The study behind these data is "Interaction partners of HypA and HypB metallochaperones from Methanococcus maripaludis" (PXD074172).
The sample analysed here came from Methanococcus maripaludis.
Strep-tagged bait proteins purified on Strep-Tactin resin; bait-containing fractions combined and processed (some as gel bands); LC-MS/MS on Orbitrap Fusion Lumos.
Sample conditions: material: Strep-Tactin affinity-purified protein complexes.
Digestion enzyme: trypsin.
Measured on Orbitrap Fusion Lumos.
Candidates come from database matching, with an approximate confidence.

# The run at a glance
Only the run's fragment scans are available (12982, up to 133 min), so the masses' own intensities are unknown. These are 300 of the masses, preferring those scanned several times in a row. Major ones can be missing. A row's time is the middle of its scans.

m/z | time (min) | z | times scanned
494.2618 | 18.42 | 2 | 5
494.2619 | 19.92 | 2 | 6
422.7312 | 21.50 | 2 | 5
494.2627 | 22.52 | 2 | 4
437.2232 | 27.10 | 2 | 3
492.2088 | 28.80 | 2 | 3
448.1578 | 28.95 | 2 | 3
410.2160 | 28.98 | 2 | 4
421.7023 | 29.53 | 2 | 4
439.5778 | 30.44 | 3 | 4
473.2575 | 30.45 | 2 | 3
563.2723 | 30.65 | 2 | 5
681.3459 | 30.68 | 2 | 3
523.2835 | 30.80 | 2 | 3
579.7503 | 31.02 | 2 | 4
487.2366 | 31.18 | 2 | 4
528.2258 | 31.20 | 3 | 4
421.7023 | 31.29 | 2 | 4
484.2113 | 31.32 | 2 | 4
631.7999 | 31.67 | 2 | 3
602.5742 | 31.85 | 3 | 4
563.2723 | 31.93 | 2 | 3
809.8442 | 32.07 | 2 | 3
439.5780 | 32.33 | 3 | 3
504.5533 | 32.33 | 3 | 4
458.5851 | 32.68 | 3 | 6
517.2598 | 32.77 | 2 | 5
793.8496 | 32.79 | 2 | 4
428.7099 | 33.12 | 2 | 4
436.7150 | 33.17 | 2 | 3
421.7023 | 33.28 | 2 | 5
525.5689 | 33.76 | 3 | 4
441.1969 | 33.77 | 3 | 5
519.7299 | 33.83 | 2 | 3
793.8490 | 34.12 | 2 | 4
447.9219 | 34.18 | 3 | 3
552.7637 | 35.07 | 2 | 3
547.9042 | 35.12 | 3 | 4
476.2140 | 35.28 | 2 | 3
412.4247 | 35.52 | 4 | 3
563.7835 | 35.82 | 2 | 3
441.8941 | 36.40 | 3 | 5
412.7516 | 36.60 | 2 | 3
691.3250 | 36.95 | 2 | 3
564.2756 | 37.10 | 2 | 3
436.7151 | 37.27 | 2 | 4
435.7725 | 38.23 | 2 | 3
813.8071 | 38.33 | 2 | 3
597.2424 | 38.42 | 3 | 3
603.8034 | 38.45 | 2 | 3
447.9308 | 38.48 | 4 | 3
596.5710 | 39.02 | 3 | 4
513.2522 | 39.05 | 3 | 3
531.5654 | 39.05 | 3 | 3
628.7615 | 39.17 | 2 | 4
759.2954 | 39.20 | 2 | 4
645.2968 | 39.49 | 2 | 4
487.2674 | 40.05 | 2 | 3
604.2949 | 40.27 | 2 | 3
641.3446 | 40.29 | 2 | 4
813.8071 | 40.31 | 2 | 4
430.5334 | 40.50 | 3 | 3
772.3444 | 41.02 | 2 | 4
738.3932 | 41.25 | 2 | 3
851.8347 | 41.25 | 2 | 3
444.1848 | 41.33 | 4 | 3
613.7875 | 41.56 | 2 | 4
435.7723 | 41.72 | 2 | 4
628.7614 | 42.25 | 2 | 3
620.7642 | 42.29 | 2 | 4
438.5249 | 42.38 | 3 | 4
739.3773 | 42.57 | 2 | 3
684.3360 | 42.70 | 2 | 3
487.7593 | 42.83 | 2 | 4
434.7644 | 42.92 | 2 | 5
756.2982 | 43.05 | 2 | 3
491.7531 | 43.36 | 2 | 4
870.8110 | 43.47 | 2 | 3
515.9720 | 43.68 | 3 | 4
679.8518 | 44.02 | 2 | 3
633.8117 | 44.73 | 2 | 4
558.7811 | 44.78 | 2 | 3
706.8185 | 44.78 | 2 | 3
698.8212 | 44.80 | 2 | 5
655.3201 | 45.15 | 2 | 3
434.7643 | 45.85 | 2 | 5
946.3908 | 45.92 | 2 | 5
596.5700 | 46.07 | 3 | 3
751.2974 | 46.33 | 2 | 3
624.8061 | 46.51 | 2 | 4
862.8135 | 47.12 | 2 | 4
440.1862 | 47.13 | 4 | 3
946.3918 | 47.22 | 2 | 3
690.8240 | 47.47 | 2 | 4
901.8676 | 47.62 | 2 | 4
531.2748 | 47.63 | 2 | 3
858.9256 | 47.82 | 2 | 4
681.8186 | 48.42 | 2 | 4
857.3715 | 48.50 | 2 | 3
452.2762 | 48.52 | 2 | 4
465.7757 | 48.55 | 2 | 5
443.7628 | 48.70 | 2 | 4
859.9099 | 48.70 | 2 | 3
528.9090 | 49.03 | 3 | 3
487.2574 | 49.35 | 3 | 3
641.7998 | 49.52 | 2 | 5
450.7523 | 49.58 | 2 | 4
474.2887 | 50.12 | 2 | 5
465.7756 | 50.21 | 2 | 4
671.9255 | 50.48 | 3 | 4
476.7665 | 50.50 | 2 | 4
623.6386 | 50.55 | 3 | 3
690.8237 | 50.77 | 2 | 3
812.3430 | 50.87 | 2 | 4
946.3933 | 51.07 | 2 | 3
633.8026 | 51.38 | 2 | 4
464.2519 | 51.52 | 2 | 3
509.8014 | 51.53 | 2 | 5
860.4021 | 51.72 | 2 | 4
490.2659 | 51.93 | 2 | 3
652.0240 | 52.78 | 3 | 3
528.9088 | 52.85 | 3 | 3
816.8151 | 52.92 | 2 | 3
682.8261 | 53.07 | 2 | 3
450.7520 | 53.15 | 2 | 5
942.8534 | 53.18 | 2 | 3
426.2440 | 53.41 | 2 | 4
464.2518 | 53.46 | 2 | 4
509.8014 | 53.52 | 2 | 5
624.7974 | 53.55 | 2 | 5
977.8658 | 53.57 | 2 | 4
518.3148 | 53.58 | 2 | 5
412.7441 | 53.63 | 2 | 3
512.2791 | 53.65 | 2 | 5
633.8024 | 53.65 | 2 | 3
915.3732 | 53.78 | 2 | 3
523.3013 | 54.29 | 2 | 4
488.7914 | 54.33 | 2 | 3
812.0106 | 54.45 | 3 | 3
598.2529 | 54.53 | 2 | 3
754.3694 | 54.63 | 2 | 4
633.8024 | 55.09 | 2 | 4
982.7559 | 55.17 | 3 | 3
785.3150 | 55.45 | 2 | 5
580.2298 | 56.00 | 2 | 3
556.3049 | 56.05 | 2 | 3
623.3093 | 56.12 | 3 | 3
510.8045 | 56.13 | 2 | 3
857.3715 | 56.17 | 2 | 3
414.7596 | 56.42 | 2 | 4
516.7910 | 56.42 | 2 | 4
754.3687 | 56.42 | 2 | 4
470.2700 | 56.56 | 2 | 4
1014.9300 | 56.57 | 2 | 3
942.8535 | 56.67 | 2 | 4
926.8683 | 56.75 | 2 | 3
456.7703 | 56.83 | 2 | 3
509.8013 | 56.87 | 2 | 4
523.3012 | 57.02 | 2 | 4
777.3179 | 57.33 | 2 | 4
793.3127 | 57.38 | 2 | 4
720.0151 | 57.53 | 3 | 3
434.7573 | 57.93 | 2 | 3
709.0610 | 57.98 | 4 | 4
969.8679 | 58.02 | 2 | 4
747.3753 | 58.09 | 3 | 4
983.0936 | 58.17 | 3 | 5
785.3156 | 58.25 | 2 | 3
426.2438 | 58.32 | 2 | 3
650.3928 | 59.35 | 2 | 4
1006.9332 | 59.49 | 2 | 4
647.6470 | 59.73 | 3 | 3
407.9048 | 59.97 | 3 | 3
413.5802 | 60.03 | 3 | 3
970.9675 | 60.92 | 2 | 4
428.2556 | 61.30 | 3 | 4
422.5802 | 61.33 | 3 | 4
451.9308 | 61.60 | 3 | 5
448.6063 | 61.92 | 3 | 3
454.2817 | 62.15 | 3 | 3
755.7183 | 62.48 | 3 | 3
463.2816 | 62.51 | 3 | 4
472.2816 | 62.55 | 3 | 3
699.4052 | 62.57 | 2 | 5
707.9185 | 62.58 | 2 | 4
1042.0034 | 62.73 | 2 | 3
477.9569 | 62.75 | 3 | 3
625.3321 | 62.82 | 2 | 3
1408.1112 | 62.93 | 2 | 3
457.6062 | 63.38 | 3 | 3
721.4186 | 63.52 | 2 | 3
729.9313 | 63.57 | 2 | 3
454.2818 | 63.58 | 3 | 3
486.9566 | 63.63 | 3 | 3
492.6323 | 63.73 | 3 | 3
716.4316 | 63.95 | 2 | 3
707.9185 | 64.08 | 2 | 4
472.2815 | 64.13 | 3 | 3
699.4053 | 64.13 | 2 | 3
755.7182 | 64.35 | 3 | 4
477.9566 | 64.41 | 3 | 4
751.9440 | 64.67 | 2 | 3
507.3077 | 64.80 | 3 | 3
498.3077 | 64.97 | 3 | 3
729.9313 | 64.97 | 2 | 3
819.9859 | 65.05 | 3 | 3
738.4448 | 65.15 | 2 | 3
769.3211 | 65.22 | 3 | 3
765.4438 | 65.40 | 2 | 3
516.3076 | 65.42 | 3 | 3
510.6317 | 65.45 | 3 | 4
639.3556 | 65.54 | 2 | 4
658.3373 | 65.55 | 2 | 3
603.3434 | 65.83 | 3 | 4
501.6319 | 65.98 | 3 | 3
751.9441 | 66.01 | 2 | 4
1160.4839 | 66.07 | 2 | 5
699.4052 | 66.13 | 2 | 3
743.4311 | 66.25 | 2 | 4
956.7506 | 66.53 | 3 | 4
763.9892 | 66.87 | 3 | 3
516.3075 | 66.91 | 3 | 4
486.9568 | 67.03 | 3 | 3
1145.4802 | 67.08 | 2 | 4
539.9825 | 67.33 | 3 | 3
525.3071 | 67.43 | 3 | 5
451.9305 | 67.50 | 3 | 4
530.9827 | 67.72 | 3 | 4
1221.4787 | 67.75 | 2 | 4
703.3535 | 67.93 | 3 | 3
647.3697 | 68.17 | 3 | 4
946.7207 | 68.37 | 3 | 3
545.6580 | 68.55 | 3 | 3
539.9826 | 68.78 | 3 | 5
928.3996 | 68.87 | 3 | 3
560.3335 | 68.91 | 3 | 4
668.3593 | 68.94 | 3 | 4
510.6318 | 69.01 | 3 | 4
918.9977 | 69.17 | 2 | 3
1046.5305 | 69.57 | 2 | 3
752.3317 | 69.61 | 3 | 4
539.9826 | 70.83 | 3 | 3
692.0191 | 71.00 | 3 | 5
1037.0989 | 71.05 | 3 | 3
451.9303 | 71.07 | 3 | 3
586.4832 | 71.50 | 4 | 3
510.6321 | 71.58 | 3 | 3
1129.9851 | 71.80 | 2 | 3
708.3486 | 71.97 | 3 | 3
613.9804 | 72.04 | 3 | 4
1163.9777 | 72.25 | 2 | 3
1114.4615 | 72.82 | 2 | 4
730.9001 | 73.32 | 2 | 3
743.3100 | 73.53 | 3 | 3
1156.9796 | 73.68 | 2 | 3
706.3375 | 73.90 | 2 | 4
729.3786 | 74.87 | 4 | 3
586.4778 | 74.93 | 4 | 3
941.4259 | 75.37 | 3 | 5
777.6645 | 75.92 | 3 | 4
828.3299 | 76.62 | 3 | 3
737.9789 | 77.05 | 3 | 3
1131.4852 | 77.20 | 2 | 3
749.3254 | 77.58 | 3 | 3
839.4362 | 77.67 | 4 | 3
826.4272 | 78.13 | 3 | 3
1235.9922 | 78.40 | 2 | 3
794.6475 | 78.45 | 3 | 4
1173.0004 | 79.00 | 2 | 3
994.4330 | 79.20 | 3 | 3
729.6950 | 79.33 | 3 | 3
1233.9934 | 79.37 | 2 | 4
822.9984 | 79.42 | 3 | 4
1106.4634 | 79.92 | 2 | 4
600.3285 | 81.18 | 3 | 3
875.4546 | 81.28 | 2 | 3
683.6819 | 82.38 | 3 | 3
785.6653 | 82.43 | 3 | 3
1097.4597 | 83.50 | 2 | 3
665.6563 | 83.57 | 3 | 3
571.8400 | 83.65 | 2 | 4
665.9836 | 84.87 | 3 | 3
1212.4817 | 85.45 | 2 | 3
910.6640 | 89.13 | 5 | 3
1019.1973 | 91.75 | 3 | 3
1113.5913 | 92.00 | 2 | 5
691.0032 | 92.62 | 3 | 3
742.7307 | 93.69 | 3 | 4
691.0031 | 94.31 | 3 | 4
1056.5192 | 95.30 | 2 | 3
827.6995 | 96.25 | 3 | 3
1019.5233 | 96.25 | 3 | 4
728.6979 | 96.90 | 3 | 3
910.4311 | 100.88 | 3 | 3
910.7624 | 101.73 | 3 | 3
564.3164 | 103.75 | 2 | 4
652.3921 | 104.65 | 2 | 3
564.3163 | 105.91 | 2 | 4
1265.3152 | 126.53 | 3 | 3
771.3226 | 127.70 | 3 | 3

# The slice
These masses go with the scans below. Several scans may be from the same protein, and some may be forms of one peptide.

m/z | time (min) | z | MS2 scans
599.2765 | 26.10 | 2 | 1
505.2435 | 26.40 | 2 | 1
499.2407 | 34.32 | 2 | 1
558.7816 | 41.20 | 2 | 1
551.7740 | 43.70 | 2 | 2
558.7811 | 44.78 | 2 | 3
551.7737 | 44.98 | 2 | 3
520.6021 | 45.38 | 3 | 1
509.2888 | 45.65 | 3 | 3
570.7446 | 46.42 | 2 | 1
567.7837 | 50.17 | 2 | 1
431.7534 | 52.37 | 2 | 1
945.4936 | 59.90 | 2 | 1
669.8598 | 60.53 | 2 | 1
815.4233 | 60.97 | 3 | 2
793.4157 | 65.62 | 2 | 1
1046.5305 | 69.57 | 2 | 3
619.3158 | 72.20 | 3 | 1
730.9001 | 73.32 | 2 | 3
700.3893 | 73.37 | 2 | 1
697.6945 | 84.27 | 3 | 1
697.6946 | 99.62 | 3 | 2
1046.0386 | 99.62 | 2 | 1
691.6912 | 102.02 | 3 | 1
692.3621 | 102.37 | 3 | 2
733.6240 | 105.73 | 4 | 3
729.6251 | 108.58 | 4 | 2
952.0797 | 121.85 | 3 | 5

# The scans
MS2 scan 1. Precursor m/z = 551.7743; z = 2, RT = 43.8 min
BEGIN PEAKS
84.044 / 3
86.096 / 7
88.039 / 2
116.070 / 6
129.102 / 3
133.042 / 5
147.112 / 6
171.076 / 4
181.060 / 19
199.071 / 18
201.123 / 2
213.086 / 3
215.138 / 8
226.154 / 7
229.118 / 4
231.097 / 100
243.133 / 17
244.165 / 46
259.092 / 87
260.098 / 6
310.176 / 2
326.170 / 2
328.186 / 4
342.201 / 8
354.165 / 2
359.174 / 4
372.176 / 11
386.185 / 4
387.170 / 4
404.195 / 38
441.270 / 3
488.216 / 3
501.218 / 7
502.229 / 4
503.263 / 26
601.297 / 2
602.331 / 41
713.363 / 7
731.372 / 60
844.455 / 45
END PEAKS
Best candidate: DELEVIC[Carbamidomethyl]PK
Assignment confidence: 0.85
Fragment assignments: 84.044 imm E-H2O, 86.096 imm L/I, 88.039 a1, 129.102 y1-H2O, 133.042 imm C(cam), 147.112 y1, 226.154 y2-H2O, 244.165 y2, 386.185 y3-H2O, 387.170 y3-NH3, 404.195 y3

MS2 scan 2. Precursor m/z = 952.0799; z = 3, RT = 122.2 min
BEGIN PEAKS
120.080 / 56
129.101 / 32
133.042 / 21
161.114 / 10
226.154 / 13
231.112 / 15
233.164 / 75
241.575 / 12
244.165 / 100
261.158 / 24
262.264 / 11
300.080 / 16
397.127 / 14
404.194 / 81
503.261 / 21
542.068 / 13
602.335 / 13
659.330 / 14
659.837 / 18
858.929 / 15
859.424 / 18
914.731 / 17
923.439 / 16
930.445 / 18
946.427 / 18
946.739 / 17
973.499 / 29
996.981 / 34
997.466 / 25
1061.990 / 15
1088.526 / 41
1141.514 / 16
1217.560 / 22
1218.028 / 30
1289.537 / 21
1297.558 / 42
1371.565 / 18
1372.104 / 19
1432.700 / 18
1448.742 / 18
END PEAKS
Best candidate: unidentified

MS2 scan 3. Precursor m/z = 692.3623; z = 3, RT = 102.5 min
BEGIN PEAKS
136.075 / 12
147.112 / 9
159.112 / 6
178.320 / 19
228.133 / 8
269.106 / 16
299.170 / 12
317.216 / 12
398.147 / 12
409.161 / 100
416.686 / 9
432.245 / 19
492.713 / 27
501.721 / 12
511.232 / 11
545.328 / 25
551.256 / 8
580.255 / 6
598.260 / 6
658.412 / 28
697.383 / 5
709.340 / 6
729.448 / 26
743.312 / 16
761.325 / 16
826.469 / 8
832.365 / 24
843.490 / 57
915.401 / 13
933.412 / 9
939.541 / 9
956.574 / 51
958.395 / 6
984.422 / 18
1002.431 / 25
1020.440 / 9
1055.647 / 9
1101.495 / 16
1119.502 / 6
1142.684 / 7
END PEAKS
Best candidate: MHELSYATSVLNAILDAVK
Assignment confidence: 0.99
Fragment assignments: 136.075 imm Y, 147.112 y1, 159.112 y3²⁺, 228.133 int LN, 269.106 b2, 299.170 int LNA, 317.216 y3, 398.147 b3, 416.686 b7²⁺, 432.245 y4, 501.721 b9-H2O²⁺, 511.232 b4, 545.328 y5, 551.256 b10-H2O²⁺, 580.255 b5-H2O, 598.260 b5, 658.412 y6, 709.340 b13²⁺, 729.448 y7, 743.312 b6-H2O, 761.325 b6, 826.469 y8-NH3, 832.365 b7, 843.490 y8, 915.401 b8-H2O, 933.412 b8, 939.541 y9-NH3, 956.574 y9, 1002.431 b9-H2O, 1020.440 b9, 1055.647 y10, 1101.495 b10-H2O, 1119.502 b10, 1142.684 y11

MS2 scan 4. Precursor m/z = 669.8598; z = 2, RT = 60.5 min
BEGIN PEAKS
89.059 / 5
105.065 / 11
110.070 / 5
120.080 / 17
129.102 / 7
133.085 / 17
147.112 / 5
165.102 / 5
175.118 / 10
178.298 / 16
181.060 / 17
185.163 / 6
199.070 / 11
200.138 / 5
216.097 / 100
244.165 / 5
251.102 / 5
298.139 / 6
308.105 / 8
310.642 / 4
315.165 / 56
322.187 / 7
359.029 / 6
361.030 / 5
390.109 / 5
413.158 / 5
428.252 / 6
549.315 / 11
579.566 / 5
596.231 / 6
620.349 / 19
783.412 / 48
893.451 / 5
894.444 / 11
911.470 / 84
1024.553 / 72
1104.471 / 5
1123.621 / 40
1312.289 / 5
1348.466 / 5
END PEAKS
Best candidate: SQVIQYANIFR
Assignment confidence: 0.99
Fragment assignments: 120.080 imm F, 175.118 y1, 199.070 b2-NH3, 216.097 b2, 298.139 b3-NH3, 315.165 b3, 322.187 y2, 428.252 b4, 549.315 y4, 620.349 y5, 783.412 y6, 894.444 y7-NH3, 911.470 y7, 1024.553 y8, 1123.621 y9

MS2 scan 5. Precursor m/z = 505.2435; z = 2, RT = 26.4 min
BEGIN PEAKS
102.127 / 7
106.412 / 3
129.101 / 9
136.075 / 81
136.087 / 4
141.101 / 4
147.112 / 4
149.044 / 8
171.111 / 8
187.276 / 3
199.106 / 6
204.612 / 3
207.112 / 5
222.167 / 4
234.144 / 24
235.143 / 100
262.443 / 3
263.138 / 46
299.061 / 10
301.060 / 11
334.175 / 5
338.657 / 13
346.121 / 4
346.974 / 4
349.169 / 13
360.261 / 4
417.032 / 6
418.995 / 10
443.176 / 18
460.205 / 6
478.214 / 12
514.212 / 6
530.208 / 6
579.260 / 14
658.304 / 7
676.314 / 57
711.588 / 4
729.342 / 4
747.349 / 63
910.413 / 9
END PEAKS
Best candidate: VYAPTEDSK
Assignment confidence: 0.99
Fragment assignments: 129.101 y1-H2O, 136.075 imm Y, 147.112 y1, 171.111 int PT-CO, 199.106 int PT, 234.144 y2, 235.143 a2, 263.138 b2, 334.175 b3, 338.657 y6²⁺, 346.121 int TED, 349.169 y3, 443.176 int PTED, 460.205 y4-H2O, 478.214 y4, 530.208 int PTEDS, 579.260 y5, 658.304 y6-H2O, 676.314 y6, 729.342 y7-H2O, 747.349 y7, 910.413 y8

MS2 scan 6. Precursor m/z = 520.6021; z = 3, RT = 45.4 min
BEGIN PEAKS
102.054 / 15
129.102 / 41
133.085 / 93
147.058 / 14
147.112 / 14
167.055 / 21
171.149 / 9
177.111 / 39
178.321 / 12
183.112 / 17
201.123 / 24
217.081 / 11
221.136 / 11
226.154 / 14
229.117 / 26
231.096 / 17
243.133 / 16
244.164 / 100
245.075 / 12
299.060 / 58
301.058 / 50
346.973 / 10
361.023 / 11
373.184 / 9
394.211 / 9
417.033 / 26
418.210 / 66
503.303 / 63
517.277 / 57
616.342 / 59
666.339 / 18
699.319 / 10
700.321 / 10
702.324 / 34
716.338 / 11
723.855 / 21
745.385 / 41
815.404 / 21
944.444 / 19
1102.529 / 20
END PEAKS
Best candidate: LDTKDELEVIC[Carbamidomethyl]PK
Assignment confidence: 0.99
Fragment assignments: 102.054 imm E, 129.102 y1-H2O, 147.112 y1, 201.123 a2, 217.081 int DT, 226.154 y2-H2O, 229.117 b2, 243.133 int EL, 244.164 y2, 245.075 int DE, 373.184 int VIC[Carbamidomethyl], 517.277 y4, 616.342 y5, 666.339 y11²⁺, 702.324 b6, 723.855 y12²⁺, 745.385 y6, 815.404 b7, 944.444 b8, 1102.529 y9

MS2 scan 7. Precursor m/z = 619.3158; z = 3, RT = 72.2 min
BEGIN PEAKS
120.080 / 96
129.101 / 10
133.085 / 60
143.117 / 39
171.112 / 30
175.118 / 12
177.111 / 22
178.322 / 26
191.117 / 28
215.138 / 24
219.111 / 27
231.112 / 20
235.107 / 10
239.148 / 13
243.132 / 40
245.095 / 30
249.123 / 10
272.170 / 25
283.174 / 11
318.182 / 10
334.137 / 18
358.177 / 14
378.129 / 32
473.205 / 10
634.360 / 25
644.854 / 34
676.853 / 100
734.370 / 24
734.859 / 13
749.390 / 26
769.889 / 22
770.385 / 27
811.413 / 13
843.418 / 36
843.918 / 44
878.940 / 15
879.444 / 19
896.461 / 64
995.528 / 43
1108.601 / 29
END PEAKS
Best candidate: VAFADPM[Oxidation]LVFDFSKPR
Assignment confidence: 0.99
Fragment assignments: 120.080 imm F, 143.117 a2, 171.112 b2, 175.118 y1, 191.117 int AF-CO, 219.111 int AF, 235.107 int FS, 245.095 int PM[Oxidation], 272.170 y2, 318.182 b3, 334.137 int FAD, 358.177 int PM[Oxidation]L, 473.205 int DPM[Oxidation]L, 634.360 y5, 644.854 y11-CH4SO²⁺, 676.853 y11²⁺, 734.370 y12²⁺, 749.390 y6, 769.889 y13²⁺, 770.385 y13²⁺+i, 843.418 y14²⁺, 843.918 y14²⁺+i, 878.940 y15²⁺, 879.444 y7-NH3, 896.461 y7, 995.528 y8, 1108.601 y9

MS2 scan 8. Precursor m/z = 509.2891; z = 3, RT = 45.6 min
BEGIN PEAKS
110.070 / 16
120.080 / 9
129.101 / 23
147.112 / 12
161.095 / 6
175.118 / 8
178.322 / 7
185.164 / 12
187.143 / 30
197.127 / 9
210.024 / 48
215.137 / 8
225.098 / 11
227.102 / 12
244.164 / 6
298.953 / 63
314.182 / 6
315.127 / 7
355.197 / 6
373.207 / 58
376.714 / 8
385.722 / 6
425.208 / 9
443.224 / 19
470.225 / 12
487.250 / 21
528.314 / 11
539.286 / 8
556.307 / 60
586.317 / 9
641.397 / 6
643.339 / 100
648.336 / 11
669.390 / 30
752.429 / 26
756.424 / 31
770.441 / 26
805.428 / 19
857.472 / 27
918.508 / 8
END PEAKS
Best candidate: KGQEIITIGVNPEK
Assignment confidence: 0.99
Fragment assignments: 129.101 y1-H2O, 147.112 y1, 187.143 int IT-CO, 197.127 int IT-H2O, 215.137 int IT, 227.102 int PE, 314.182 b3, 315.127 int GQE, 355.197 y3-H2O, 373.207 y3, 376.714 b7-H2O²⁺, 385.722 b7²⁺, 443.224 b4, 470.225 y4-NH3, 487.250 y4, 528.314 a5, 539.286 b5-NH3, 556.307 b5, 586.317 y5, 641.397 a6, 643.339 y6, 669.390 b6, 752.429 b7-H2O, 756.424 y7, 770.441 b7, 857.472 y8

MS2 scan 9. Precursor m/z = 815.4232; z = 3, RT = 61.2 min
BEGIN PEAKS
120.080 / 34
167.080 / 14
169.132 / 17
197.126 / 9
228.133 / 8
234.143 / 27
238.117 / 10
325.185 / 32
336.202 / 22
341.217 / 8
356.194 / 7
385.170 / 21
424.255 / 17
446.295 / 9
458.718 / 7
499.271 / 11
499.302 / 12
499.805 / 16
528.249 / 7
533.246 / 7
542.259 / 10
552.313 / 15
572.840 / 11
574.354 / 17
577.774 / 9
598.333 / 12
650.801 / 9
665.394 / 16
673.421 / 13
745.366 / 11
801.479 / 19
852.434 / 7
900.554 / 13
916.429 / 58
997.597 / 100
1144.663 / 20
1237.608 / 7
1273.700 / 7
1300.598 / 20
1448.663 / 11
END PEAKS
Best candidate: VVHYVM[Oxidation]GNPSAEFPVQVQLVSK
Assignment confidence: 0.99
Fragment assignments: 120.080 imm F, 169.132 int PV-CO, 197.126 int PV, 228.133 int VQ, 234.143 y2, 325.185 int PVQ, 336.202 b3, 341.217 int VQL, 356.194 int QVQ, 385.170 int PSAE, 424.255 int PVQV, 446.295 y4, 458.718 b8²⁺, 499.302 y9²⁺, 552.313 int PVQVQ, 572.840 y10²⁺, 574.354 y5, 598.333 b5, 650.801 b12²⁺, 665.394 int PVQVQL, 673.421 y6, 745.366 b6, 801.479 y7, 852.434 b8-CH4SO, 900.554 y8, 916.429 b8, 997.597 y9, 1144.663 y10, 1273.700 y11, 1300.598 b12

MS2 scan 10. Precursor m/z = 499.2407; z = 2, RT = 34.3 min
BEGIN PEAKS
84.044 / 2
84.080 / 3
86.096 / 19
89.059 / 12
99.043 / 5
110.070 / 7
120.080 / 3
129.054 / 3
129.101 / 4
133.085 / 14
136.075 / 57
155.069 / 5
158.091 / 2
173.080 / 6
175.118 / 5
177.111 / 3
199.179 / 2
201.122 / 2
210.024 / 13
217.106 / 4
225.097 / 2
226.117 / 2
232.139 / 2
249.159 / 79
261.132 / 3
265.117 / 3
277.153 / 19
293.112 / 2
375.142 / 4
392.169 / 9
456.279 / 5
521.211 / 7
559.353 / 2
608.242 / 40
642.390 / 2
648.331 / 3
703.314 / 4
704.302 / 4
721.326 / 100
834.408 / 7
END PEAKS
Best candidate: YILSEC[Carbamidomethyl]GR
Assignment confidence: 0.99
Fragment assignments: 84.044 imm E-H2O, 86.096 imm L/I, 136.075 imm Y, 158.091 y1-NH3, 175.118 y1, 201.122 int LS, 232.139 y2, 249.159 a2, 277.153 b2, 375.142 y3-NH3, 392.169 y3, 521.211 y4, 608.242 y5, 703.314 y6-H2O, 704.302 y6-NH3, 721.326 y6, 834.408 y7

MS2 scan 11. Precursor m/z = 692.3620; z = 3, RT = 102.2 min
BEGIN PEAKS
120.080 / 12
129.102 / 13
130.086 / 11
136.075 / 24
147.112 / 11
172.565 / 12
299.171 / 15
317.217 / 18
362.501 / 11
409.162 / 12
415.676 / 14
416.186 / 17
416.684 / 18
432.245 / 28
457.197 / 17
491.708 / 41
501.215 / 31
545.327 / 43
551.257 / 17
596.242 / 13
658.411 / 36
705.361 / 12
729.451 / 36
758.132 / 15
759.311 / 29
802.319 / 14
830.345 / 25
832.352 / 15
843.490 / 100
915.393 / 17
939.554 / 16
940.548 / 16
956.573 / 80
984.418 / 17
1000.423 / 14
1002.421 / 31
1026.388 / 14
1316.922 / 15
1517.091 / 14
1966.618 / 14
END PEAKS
Same precursor as scan 3 and at about the same time. Recurring here: scan 3's y1, y3, y4, y5, y6, y7, y8 and y9.
Best candidate: MHELSYATSVLNAILDAVK
Assignment confidence: 0.99
Fragment assignments: 129.102 y1-H2O, 130.086 y1-NH3, 136.075 imm Y, 147.112 y1, 299.171 int LNA, 317.217 y3, 416.684 b7²⁺, 432.245 y4, 545.327 y5, 551.257 b10-H2O²⁺, 658.411 y6, 729.451 y7, 843.490 y8, 915.393 b8-H2O, 939.554 y9-NH3, 956.573 y9

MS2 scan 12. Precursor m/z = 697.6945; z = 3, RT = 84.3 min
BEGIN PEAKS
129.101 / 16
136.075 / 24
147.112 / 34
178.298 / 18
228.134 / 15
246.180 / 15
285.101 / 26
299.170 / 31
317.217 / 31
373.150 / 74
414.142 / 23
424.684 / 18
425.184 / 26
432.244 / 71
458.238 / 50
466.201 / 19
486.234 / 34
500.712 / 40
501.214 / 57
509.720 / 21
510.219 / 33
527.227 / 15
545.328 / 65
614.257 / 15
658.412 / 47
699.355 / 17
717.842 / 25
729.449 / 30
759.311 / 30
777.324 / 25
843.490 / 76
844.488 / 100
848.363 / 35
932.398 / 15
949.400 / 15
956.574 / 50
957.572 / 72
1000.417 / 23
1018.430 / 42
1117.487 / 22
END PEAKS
Compared with scan 3, the neutral mass is about 16.00 Da heavier. Recurring here: that scan's y1, y3, y4, y5, y6, y7, y8 and y9. Moved by the same mass: scan 3's b2 to 285.101, b3 to 414.142, b4 to 527.227, b5 to 614.257, b6 to 777.324.
Best candidate: M[Oxidation]HELSYATSVLNAILDAVK
Assignment confidence: 0.99
Fragment assignments: 129.101 y1-H2O, 136.075 imm Y, 147.112 y1, 228.134 int LN, 246.180 y2, 285.101 b2, 299.170 int LNA, 317.217 y3, 414.142 b3, 424.684 b7²⁺, 432.244 y4, 466.201 b8-H2O²⁺, 509.720 b9-H2O²⁺, 527.227 b4, 545.328 y5, 614.257 b5, 658.412 y6, 729.449 y7, 759.311 b6-H2O, 777.324 b6, 843.490 y8, 848.363 b7, 949.400 b8, 956.574 y9, 1018.430 b9-H2O, 1117.487 b10-H2O

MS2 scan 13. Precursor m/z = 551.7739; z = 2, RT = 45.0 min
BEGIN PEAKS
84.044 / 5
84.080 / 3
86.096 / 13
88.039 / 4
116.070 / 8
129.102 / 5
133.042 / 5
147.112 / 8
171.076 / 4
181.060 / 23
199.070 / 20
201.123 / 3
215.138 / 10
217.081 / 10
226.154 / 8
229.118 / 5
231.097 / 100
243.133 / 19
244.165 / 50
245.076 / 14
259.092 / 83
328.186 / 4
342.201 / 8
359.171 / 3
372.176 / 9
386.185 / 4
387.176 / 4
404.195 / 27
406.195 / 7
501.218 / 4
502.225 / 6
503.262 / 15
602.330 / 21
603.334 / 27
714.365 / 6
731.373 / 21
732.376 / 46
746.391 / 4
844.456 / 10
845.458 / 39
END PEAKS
The same precursor as scan 1. The peaks in common include that scan's y1, y2 and y3.
Best candidate: DELEVIC[Carbamidomethyl]PK
Assignment confidence: 0.95
Fragment assignments: 84.044 imm E-H2O, 84.080 imm K-NH3, 86.096 imm L/I, 88.039 a1, 129.102 y1-H2O, 133.042 imm C(cam), 147.112 y1, 217.081 a2, 226.154 y2-H2O, 244.165 y2, 245.076 b2, 386.185 y3-H2O, 387.176 y3-NH3, 404.195 y3

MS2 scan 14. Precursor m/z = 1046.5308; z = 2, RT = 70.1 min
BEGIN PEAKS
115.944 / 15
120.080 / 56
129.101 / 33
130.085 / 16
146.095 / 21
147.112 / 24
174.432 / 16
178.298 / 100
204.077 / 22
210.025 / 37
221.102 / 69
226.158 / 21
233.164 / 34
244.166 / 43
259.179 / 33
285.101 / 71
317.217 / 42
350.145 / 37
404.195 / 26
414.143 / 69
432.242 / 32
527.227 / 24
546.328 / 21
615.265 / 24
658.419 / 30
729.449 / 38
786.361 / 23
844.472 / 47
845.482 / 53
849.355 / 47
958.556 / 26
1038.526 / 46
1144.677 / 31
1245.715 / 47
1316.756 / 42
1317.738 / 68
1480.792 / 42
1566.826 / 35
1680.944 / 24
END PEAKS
Relative to scan 12, the neutral mass is about 0.99 Da heavier. The peaks in common include scan 12's b2, b3, b4, y1, y3, y4 and y7. Shifted by that mass: scan 12's y8 to 844.472.
Best candidate: M[Oxidation]HELSYATSVLN[Deamidated]AILDAVK
Assignment confidence: 0.90
Fragment assignments: 129.101 y1-H2O, 130.085 y1-NH3, 147.112 y1, 221.102 b2-CH4SO, 285.101 b2, 317.217 y3, 350.145 b3-CH4SO, 414.143 b3, 432.242 y4, 527.227 b4, 729.449 y7, 844.472 y8

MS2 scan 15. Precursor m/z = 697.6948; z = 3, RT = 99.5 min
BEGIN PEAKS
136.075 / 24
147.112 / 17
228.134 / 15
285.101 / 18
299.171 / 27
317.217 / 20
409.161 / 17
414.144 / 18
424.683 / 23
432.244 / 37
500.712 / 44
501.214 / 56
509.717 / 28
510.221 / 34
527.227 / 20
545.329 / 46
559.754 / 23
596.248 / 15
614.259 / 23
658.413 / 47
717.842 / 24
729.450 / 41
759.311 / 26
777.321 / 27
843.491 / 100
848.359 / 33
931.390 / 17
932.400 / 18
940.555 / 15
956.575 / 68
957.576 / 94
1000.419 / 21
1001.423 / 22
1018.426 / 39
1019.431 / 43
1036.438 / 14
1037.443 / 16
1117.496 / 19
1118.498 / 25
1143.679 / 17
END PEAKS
Same precursor as scan 12, but 15 min later. The peaks in common include scan 12's y1, y3, y4, y5, y6, y7, y8 and y9.
Best candidate: M[Oxidation]HELSYATSVLNAILDAVK
Assignment confidence: 0.98
Fragment assignments: 136.075 imm Y, 147.112 y1, 228.134 int LN, 285.101 b2, 299.171 int LNA, 317.217 y3, 414.144 b3, 424.683 b7²⁺, 432.244 y4, 509.717 b9-H2O²⁺, 510.221 b9-H2O²⁺+i, 527.227 b4, 545.329 y5, 596.248 b5-H2O, 614.259 b5, 658.413 y6, 729.450 y7, 759.311 b6-H2O, 777.321 b6, 843.491 y8, 848.359 b7, 931.390 b8-H2O, 932.400 b8-H2O+i, 956.575 y9, 1018.426 b9-H2O, 1019.431 b9-H2O+i, 1036.438 b9, 1037.443 b9+i, 1117.496 b10-H2O, 1118.498 b10-H2O+i

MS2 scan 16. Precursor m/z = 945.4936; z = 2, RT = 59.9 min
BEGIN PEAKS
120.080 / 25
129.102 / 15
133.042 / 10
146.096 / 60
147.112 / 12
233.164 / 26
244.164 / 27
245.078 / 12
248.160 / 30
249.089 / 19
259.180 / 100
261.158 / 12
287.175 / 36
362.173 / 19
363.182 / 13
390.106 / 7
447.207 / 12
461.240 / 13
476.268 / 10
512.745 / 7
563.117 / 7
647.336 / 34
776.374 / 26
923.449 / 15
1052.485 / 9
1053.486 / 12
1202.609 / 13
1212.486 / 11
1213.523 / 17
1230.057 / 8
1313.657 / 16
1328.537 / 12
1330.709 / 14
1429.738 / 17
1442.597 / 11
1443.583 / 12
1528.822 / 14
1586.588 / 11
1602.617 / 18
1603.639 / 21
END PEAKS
Best candidate: M[Oxidation]TIVVQGDDTVLEQVVK
Assignment confidence: 0.90
Fragment assignments: 129.102 y1-H2O, 147.112 y1, 249.089 b2, 362.173 b3, 461.240 b4, 1202.609 y11, 1313.657 y12-NH3, 1429.738 y13, 1528.822 y14

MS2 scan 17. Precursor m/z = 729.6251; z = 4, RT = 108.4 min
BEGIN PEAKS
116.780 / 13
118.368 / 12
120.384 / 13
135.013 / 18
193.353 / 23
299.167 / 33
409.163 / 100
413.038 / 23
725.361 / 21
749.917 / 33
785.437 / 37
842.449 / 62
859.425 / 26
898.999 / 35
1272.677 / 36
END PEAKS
Best candidate: MHELSYATSVLNAILDAVKQQEELGR
Assignment confidence: 0.60
Fragment assignments: 725.361 parent-NH3⁴⁺, 749.917 y13²⁺, 785.437 y14²⁺, 842.449 y15²⁺, 859.425 y7, 898.999 y16²⁺, 1272.677 y11

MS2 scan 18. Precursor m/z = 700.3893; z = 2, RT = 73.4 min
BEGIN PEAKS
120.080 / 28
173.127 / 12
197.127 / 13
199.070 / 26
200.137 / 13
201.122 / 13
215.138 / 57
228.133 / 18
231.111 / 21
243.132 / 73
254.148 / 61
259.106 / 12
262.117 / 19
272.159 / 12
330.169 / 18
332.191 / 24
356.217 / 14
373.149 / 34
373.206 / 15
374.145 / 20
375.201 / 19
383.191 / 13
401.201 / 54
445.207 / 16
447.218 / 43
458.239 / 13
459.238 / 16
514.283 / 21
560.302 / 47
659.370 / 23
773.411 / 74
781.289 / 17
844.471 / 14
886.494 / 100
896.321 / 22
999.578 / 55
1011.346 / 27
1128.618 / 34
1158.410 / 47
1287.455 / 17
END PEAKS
Best candidate: ASLEILNVLDNAK
Assignment confidence: 0.99
Fragment assignments: 200.137 y2-H2O, 201.122 y2-NH3, 215.138 int LE-CO, 228.133 int LN, 243.132 int LE, 254.148 b3-H2O, 272.159 b3, 332.191 y3, 356.217 int LEI, 373.206 a4, 383.191 b4-H2O, 401.201 b4, 447.218 y4, 514.283 b5, 560.302 y5, 659.370 y6, 773.411 y7, 886.494 y8, 999.578 y9, 1128.618 y10

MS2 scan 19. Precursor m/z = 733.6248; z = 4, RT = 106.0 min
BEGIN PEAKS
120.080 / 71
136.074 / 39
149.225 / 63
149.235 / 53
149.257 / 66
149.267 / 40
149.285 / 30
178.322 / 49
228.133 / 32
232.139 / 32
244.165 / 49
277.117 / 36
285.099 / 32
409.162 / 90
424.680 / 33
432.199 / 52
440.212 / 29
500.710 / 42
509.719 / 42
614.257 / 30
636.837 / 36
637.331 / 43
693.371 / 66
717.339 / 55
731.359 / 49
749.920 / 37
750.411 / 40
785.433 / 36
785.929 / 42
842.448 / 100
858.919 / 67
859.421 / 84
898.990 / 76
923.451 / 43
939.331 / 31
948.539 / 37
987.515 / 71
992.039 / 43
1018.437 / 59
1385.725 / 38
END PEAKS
Relative to scan 15, the neutral mass is about 840.41 Da heavier. Shared peaks include that scan's b2, b5 and b7²⁺. Shifted by that mass: that scan's y1 to 987.515 (y8 here), y5 to 1385.725 (y12 here).
Best candidate: M[Oxidation]HELSYATSVLNAILDAVKQQEELGR
Assignment confidence: 0.99
Fragment assignments: 136.074 imm Y, 228.133 int LN, 232.139 y2, 285.099 b2, 424.680 b7²⁺, 509.719 b9-H2O²⁺, 614.257 b5, 693.371 y12²⁺, 717.339 b13²⁺, 731.359 y6, 749.920 y13²⁺, 785.433 y14²⁺, 785.929 y14²⁺+i, 842.448 y15²⁺, 859.421 y7, 898.990 y16²⁺, 923.451 b17²⁺, 987.515 y8, 992.039 y18²⁺, 1018.437 b9-H2O, 1385.725 y12

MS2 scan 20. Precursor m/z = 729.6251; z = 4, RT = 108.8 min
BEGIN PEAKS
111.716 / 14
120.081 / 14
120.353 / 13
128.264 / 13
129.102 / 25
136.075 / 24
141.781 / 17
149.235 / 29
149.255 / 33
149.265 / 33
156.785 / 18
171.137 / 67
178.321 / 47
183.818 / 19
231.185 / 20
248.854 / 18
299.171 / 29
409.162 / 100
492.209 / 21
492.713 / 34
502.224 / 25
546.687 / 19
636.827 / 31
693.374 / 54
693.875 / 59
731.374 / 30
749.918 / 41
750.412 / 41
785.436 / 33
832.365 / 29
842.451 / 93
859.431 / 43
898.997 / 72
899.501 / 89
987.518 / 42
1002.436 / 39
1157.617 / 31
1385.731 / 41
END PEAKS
Relative to scan 19, the neutral mass is about 16.00 Da lighter. Recurring here: that scan's y7, y8, y12, y12²⁺, y13²⁺, y14²⁺, y15²⁺ and y16²⁺.
Best candidate: MHELSYATSVLNAILDAVKQQEELGR
Assignment confidence: 0.90
Fragment assignments: 136.075 imm Y, 299.171 int LNA, 636.827 y11²⁺, 693.374 y12²⁺, 693.875 y12²⁺+i, 731.374 y6, 749.918 y13²⁺, 785.436 y14²⁺, 832.365 b7, 842.451 y15²⁺, 859.431 y7, 898.997 y16²⁺, 899.501 y16²⁺+i, 987.518 y8, 1002.436 b9-H2O, 1157.617 y10, 1385.731 y12

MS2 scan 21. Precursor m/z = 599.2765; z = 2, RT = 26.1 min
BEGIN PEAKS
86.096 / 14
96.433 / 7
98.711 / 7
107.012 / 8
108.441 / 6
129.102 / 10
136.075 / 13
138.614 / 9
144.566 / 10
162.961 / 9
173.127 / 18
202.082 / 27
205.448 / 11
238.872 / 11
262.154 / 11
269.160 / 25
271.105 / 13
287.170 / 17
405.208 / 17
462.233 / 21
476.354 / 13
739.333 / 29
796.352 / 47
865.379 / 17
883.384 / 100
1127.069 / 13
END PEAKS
Best candidate: GGSISGGGYGSGGGK
Assignment confidence: 0.90
Fragment assignments: 86.096 imm L/I, 129.102 y1-H2O, 136.075 imm Y, 202.082 b3, 405.208 y5, 462.233 y6, 739.333 y9, 796.352 y10, 865.379 y11-H2O, 883.384 y11

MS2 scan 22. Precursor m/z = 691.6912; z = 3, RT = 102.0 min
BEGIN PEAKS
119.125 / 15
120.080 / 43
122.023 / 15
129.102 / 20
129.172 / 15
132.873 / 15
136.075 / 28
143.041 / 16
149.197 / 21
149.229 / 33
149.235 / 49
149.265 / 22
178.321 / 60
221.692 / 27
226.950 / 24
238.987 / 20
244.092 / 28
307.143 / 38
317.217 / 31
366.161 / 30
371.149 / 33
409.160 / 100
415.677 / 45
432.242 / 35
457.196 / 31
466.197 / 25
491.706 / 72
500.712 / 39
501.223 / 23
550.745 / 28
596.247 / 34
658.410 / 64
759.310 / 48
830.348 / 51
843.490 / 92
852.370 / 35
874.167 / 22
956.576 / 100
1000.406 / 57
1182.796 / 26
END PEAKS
Best candidate: M[Oxidation]HELS[Dehydrated]YATSVLNAILDAVK
Assignment confidence: 0.50
Runners-up: M[Oxidation]HE[Dehydrated]LSYATSVLNAILDAVK (confidence 0.35)
The site of the modification is ambiguous.
Fragment assignments (best match): 129.102 y1-H2O, 136.075 imm Y, 317.217 y3, 371.149 b6-H2O²⁺, 415.677 b7²⁺, 432.242 y4, 457.196 b8-H2O²⁺, 466.197 b8²⁺, 500.712 b9-H2O²⁺, 596.247 b5, 658.410 y6, 759.310 b6, 830.348 b7, 843.490 y8, 956.576 y9, 1000.406 b9-H2O

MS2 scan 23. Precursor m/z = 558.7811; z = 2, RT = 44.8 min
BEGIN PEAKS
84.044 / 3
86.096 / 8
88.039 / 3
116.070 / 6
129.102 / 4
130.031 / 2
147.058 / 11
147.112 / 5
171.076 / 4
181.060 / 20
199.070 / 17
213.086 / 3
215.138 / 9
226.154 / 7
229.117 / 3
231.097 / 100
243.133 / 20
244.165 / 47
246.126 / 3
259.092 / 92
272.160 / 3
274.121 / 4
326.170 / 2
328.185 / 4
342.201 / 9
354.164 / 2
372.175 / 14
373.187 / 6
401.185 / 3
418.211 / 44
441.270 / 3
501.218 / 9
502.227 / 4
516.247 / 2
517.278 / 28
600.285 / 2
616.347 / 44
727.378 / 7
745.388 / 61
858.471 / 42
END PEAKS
Best candidate: no confident match

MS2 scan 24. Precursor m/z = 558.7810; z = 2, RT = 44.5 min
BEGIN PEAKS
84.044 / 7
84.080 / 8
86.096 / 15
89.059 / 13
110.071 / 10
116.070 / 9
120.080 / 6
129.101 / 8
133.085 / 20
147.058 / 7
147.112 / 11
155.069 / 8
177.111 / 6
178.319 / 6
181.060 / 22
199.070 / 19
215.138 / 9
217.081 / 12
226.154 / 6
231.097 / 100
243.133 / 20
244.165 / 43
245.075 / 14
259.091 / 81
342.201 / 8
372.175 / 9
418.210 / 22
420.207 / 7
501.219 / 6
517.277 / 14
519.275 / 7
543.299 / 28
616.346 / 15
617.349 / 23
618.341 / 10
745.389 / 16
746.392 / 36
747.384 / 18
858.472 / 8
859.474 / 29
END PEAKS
Best candidate: unassigned

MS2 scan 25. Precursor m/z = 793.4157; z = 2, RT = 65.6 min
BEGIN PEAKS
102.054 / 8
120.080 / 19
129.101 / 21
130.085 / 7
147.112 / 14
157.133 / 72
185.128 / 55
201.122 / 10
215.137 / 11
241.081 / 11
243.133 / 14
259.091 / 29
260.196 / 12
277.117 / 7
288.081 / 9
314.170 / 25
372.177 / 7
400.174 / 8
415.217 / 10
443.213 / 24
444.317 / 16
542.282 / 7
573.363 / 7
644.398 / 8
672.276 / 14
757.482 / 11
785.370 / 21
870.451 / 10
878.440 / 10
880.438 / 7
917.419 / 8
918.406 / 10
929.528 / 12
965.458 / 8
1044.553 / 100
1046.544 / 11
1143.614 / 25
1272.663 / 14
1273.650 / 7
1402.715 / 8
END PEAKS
Best candidate: ALEEVN[Deamidated]GDLAEAILK
Assignment confidence: 0.99
Fragment assignments: 102.054 imm E, 129.101 y1-H2O, 130.085 y1-NH3, 147.112 y1, 157.133 a2, 185.128 b2, 215.137 int LE-CO, 241.081 int EE-H2O, 243.133 int LE, 259.091 int EE, 260.196 y2, 288.081 int N[Deamidated]GD, 314.170 b3, 372.177 int LEE, 415.217 a4, 443.213 b4, 444.317 y4, 542.282 b5, 573.363 y5, 644.398 y6, 757.482 y7, 929.528 y9, 1044.553 y10, 1143.614 y11, 1272.663 y12

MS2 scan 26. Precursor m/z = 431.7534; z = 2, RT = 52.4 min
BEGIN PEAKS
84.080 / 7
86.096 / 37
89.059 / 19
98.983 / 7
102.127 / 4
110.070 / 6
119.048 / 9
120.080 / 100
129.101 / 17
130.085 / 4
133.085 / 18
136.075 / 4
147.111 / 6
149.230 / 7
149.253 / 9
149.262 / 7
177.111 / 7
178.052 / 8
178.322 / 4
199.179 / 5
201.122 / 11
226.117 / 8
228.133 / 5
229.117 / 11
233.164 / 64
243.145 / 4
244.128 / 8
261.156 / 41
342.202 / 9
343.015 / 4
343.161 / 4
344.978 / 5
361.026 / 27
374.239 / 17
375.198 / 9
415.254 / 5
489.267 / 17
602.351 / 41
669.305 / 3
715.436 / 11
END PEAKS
Best candidate: FLIDINK
Assignment confidence: 0.99
Fragment assignments: 84.080 imm K-NH3, 86.096 imm L/I, 120.080 imm F, 129.101 y1-H2O, 130.085 y1-NH3, 147.111 y1, 201.122 int ID-CO, 228.133 int IN, 229.117 int ID, 233.164 a2, 243.145 b2-H2O, 244.128 y2-NH3, 261.156 b2, 342.202 int LID, 343.161 int DIN, 374.239 b3, 489.267 b4, 602.351 b5, 715.436 y6

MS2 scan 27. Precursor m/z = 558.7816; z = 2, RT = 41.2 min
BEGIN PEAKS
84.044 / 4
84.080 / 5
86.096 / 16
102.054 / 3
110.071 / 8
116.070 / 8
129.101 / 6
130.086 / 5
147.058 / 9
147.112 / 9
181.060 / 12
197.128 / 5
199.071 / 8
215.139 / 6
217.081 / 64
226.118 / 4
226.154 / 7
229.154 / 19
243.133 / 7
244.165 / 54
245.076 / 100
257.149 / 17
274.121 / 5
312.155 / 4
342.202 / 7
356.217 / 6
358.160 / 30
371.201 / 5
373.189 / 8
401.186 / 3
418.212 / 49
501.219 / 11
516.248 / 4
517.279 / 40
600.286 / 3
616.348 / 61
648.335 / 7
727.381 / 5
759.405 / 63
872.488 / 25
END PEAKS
Against scan 13, this peptide measures about 14.02 Da heavier. Recurring here: scan 13's b2, y1 and y2.
Best candidate: DELE[Methyl]VIC[Carbamidomethyl]PK
Assignment confidence: 0.90
Fragment assignments: 84.044 imm E-H2O, 84.080 imm K-NH3, 86.096 imm L/I, 102.054 imm E, 129.101 y1-H2O, 130.086 y1-NH3, 147.112 y1, 215.139 int EL-CO, 217.081 a2, 226.154 y2-H2O, 229.154 int LE[Methyl]-CO, 243.133 int EL, 244.165 y2, 245.076 b2, 257.149 int LE[Methyl], 274.121 int IC[Carbamidomethyl], 356.217 int LE[Methyl]V, 358.160 b3, 371.201 y6-H2O²⁺, 373.189 int VIC[Carbamidomethyl], 501.219 b4, 516.248 int E[Methyl]VIC[Carbamidomethyl], 517.279 y4, 600.286 b5, 616.348 y5, 759.405 y6, 872.488 y7

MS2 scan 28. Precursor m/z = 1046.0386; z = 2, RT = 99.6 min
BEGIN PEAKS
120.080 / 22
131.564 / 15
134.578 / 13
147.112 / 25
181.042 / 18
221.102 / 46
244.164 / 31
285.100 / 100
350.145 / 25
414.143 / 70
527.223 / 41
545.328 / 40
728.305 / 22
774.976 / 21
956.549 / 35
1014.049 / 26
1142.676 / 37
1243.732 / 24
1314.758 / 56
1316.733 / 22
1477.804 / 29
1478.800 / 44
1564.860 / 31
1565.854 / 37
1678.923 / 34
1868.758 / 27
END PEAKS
Same neutral mass as scan 15, at another charge and at about the same time. Shared peaks include that scan's b2, b3, b4, y1 and y5.
Best candidate: M[Oxidation]HELSYATSVLNAILDAVK
Assignment confidence: 0.98
Fragment assignments: 147.112 y1, 221.102 b2-CH4SO, 285.100 b2, 350.145 b3-CH4SO, 414.143 b3, 527.223 b4, 545.328 y5, 1142.676 y11, 1243.732 y12, 1314.758 y13, 1477.804 y14, 1478.800 y14+i, 1564.860 y15, 1565.854 y15+i

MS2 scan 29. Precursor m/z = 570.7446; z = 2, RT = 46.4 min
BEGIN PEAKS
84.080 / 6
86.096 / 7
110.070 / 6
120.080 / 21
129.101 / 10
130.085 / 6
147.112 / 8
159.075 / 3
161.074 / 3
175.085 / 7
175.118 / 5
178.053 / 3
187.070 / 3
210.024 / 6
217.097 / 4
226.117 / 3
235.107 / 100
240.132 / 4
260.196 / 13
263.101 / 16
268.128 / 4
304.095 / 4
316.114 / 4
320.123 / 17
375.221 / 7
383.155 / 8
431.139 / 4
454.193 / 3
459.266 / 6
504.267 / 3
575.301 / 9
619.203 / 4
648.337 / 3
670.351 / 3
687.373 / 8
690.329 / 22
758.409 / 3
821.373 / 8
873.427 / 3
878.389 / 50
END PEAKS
Best candidate: DFGMDAEDLK
Assignment confidence: 0.99
Fragment assignments: 84.080 imm K-NH3, 86.096 imm L/I, 120.080 imm F, 129.101 y1-H2O, 130.085 y1-NH3, 147.112 y1, 159.075 int DA-CO, 187.070 int DA, 235.107 a2, 260.196 y2, 263.101 b2, 304.095 int GMD, 316.114 int DAE, 320.123 b3, 375.221 y3, 431.139 int DAED, 504.267 y4, 575.301 y5, 690.329 y6, 821.373 y7, 878.389 y8

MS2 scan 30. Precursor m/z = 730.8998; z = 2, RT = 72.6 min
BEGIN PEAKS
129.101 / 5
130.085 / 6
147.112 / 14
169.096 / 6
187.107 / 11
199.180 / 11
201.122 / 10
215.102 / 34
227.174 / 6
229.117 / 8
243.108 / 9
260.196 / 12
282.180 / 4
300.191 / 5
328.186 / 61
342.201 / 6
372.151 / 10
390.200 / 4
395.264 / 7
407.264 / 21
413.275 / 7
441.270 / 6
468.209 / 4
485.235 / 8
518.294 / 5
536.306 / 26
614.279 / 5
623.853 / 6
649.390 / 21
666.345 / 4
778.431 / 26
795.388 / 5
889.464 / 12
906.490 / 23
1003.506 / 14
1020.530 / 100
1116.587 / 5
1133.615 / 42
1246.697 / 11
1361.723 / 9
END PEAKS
Best candidate: VDLLNQEIEFLK
Assignment confidence: 0.99
Fragment assignments: 129.101 y1-H2O, 130.085 y1-NH3, 147.112 y1, 187.107 a2, 199.180 int LL-CO, 201.122 int DL-CO, 215.102 b2, 227.174 int LL, 229.117 int DL, 243.108 int NQ, 260.196 y2, 300.191 a3, 328.186 b3, 342.201 int DLL, 372.151 int NQE, 390.200 int IEF, 407.264 y3, 413.275 a4, 441.270 b4, 485.235 int LNQE, 518.294 y4-H2O, 536.306 y4, 623.853 y10²⁺, 649.390 y5, 666.345 b6-NH3, 778.431 y6, 795.388 b7-NH3, 889.464 y7-NH3, 906.490 y7, 1003.506 y8-NH3, 1020.530 y8, 1116.587 y9-NH3, 1133.615 y9, 1246.697 y10, 1361.723 y11

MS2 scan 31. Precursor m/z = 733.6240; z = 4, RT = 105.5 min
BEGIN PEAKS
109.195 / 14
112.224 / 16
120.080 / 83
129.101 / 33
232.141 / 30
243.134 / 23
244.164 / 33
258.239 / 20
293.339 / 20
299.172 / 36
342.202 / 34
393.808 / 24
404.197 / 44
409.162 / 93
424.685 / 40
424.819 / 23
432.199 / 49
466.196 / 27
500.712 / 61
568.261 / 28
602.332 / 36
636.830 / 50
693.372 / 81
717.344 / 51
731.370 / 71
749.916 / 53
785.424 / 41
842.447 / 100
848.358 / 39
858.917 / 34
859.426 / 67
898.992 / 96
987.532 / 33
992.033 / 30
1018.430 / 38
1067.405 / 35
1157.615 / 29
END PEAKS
The same precursor as scan 19. Shared peaks include scan 19's y7, y8, y12²⁺, y13²⁺, y14²⁺, y15²⁺, y16²⁺ and y18²⁺.
Best candidate: M[Oxidation]HELSYATSVLNAILDAVKQQEELGR
Assignment confidence: 0.99
Fragment assignments: 232.141 y2, 243.134 int EL, 299.172 int LNA, 342.202 int ILD, 424.685 b7²⁺, 466.196 b8-H2O²⁺, 568.261 b10²⁺, 636.830 y11²⁺, 693.372 y12²⁺, 717.344 b13²⁺, 731.370 y6, 749.916 y13²⁺, 785.424 y14²⁺, 842.447 y15²⁺, 848.358 b7, 859.426 y7, 898.992 y16²⁺, 987.532 y8, 992.033 y18²⁺, 1018.430 b9-H2O, 1157.615 y10

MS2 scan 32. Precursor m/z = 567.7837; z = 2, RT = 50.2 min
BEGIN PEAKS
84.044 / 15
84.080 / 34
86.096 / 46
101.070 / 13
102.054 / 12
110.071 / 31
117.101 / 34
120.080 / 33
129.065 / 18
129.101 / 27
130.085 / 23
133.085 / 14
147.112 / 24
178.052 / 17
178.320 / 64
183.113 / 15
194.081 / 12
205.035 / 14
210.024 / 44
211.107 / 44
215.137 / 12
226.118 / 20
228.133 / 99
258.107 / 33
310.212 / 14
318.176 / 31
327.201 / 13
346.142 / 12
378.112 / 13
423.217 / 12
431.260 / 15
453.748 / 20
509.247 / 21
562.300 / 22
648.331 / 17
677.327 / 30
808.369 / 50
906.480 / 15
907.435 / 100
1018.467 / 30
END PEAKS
Best candidate: VQVMDMLGNK
Assignment confidence: 0.99
Fragment assignments: 84.044 imm Q-NH3, 84.080 imm K-NH3, 86.096 imm L/I, 101.070 imm Q, 129.101 y1-H2O, 130.085 y1-NH3, 147.112 y1, 211.107 b2-NH3, 228.133 b2, 318.176 y3, 327.201 b3, 346.142 int VMD, 378.112 int MDM, 431.260 y4, 509.247 y9-H2O²⁺, 562.300 y5, 677.327 y6, 808.369 y7, 907.435 y8, 1018.467 y9-NH3

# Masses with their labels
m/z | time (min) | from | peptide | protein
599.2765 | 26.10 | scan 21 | GGSISGGGYGSGGGK | KRT2 of Homo sapiens (or a close relative), a contaminant
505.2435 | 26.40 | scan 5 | VYAPTEDSK | ilvH
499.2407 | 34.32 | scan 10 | YILSEC[Carbamidomethyl]GR | rpl10e
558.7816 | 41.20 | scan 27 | DELE[Methyl]VIC[Carbamidomethyl]PK | a variant or close relative of hypA
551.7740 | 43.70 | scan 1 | DELEVIC[Carbamidomethyl]PK | a variant or close relative of hypA
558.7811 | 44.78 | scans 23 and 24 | no label | -
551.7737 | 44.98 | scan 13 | DELEVIC[Carbamidomethyl]PK | a variant or close relative of hypA
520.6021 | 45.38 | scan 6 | LDTKDELEVIC[Carbamidomethyl]PK | a variant or close relative of hypA
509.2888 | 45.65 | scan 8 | KGQEIITIGVNPEK | rpl10e
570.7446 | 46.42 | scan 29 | DFGMDAEDLK | nac
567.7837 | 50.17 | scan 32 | VQVMDMLGNK | nac
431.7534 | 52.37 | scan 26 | FLIDINK | Methyl-coenzyme M reductase subunit alpha (A0A7J9NQV7)
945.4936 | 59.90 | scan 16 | M[Oxidation]TIVVQGDDTVLEQVVK | ilvH
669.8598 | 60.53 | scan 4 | SQVIQYANIFR | ilvH
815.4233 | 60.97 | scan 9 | VVHYVM[Oxidation]GNPSAEFPVQVQLVSK | rpl10e
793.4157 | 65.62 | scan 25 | ALEEVN[Deamidated]GDLAEAILK | nac
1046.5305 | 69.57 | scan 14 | M[Oxidation]HELSYATSVLN[Deamidated]AILDAVK | hypA
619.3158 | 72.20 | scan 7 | VAFADPM[Oxidation]LVFDFSKPR | Methyl-coenzyme M reductase subunit alpha (A0A7J9NQV7)
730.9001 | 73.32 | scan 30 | VDLLNQEIEFLK | KRT2 of Homo sapiens (or a close relative), a contaminant
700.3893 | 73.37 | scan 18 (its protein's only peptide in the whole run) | ASLEILNVLDNAK | rpl22 (rests on one peptide)
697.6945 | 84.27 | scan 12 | M[Oxidation]HELSYATSVLNAILDAVK | hypA
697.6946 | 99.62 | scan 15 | M[Oxidation]HELSYATSVLNAILDAVK | hypA
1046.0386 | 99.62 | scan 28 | M[Oxidation]HELSYATSVLNAILDAVK | hypA
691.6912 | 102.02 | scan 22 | M[Oxidation]HELS[Dehydrated]YATSVLNAILDAVK (site uncertain) | hypA
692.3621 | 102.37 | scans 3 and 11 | MHELSYATSVLNAILDAVK | hypA
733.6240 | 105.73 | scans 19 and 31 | M[Oxidation]HELSYATSVLNAILDAVKQQEELGR | hypA
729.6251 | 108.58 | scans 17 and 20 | MHELSYATSVLNAILDAVKQQEELGR | hypA
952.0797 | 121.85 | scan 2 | no label | -

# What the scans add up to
- Scans 1, 3, 6, 11, 12, 13, 14, 15, 19, 20, 22, 27, 28 and 31: 4 peptides of Hydrogenase maturation factor HypA (hypA, Q6M0H0) or of its close relatives. Scan 17 may belong here too.
- Scans 4, 5 and 16: 3 peptides of Acetolactate synthase small subunit (ilvH, A0A2L1CA46). These scans cover residues 51-67 and 96-115 of its 172 residues.
- Scans 7 and 26: 2 peptides of Methyl-coenzyme M reductase subunit alpha (HNP86_000167, A0A7J9NQV7). These scans cover residues 184-190 and 514-529 of its 553 residues.
- Scans 8, 9 and 10: 3 peptides of Large ribosomal subunit protein uL16 (rpl10e, Q6LXR0). These scans cover residues 31-52, 72-79 and 128-141 of its 173 residues.
- Scans 21 and 30: 2 peptides of Keratin, type II cytoskeletal 2 epidermal (KRT2, P35908, Homo sapiens), a common contaminant. These scans cover residues 303-314 and 581-595 of its 639 residues.
- Scans 25, 29 and 32: 3 peptides of Nascent polypeptide-associated complex protein (nac, Q6M0I0). These scans cover residues 22-31, 51-60 and 109-123 of its 126 residues.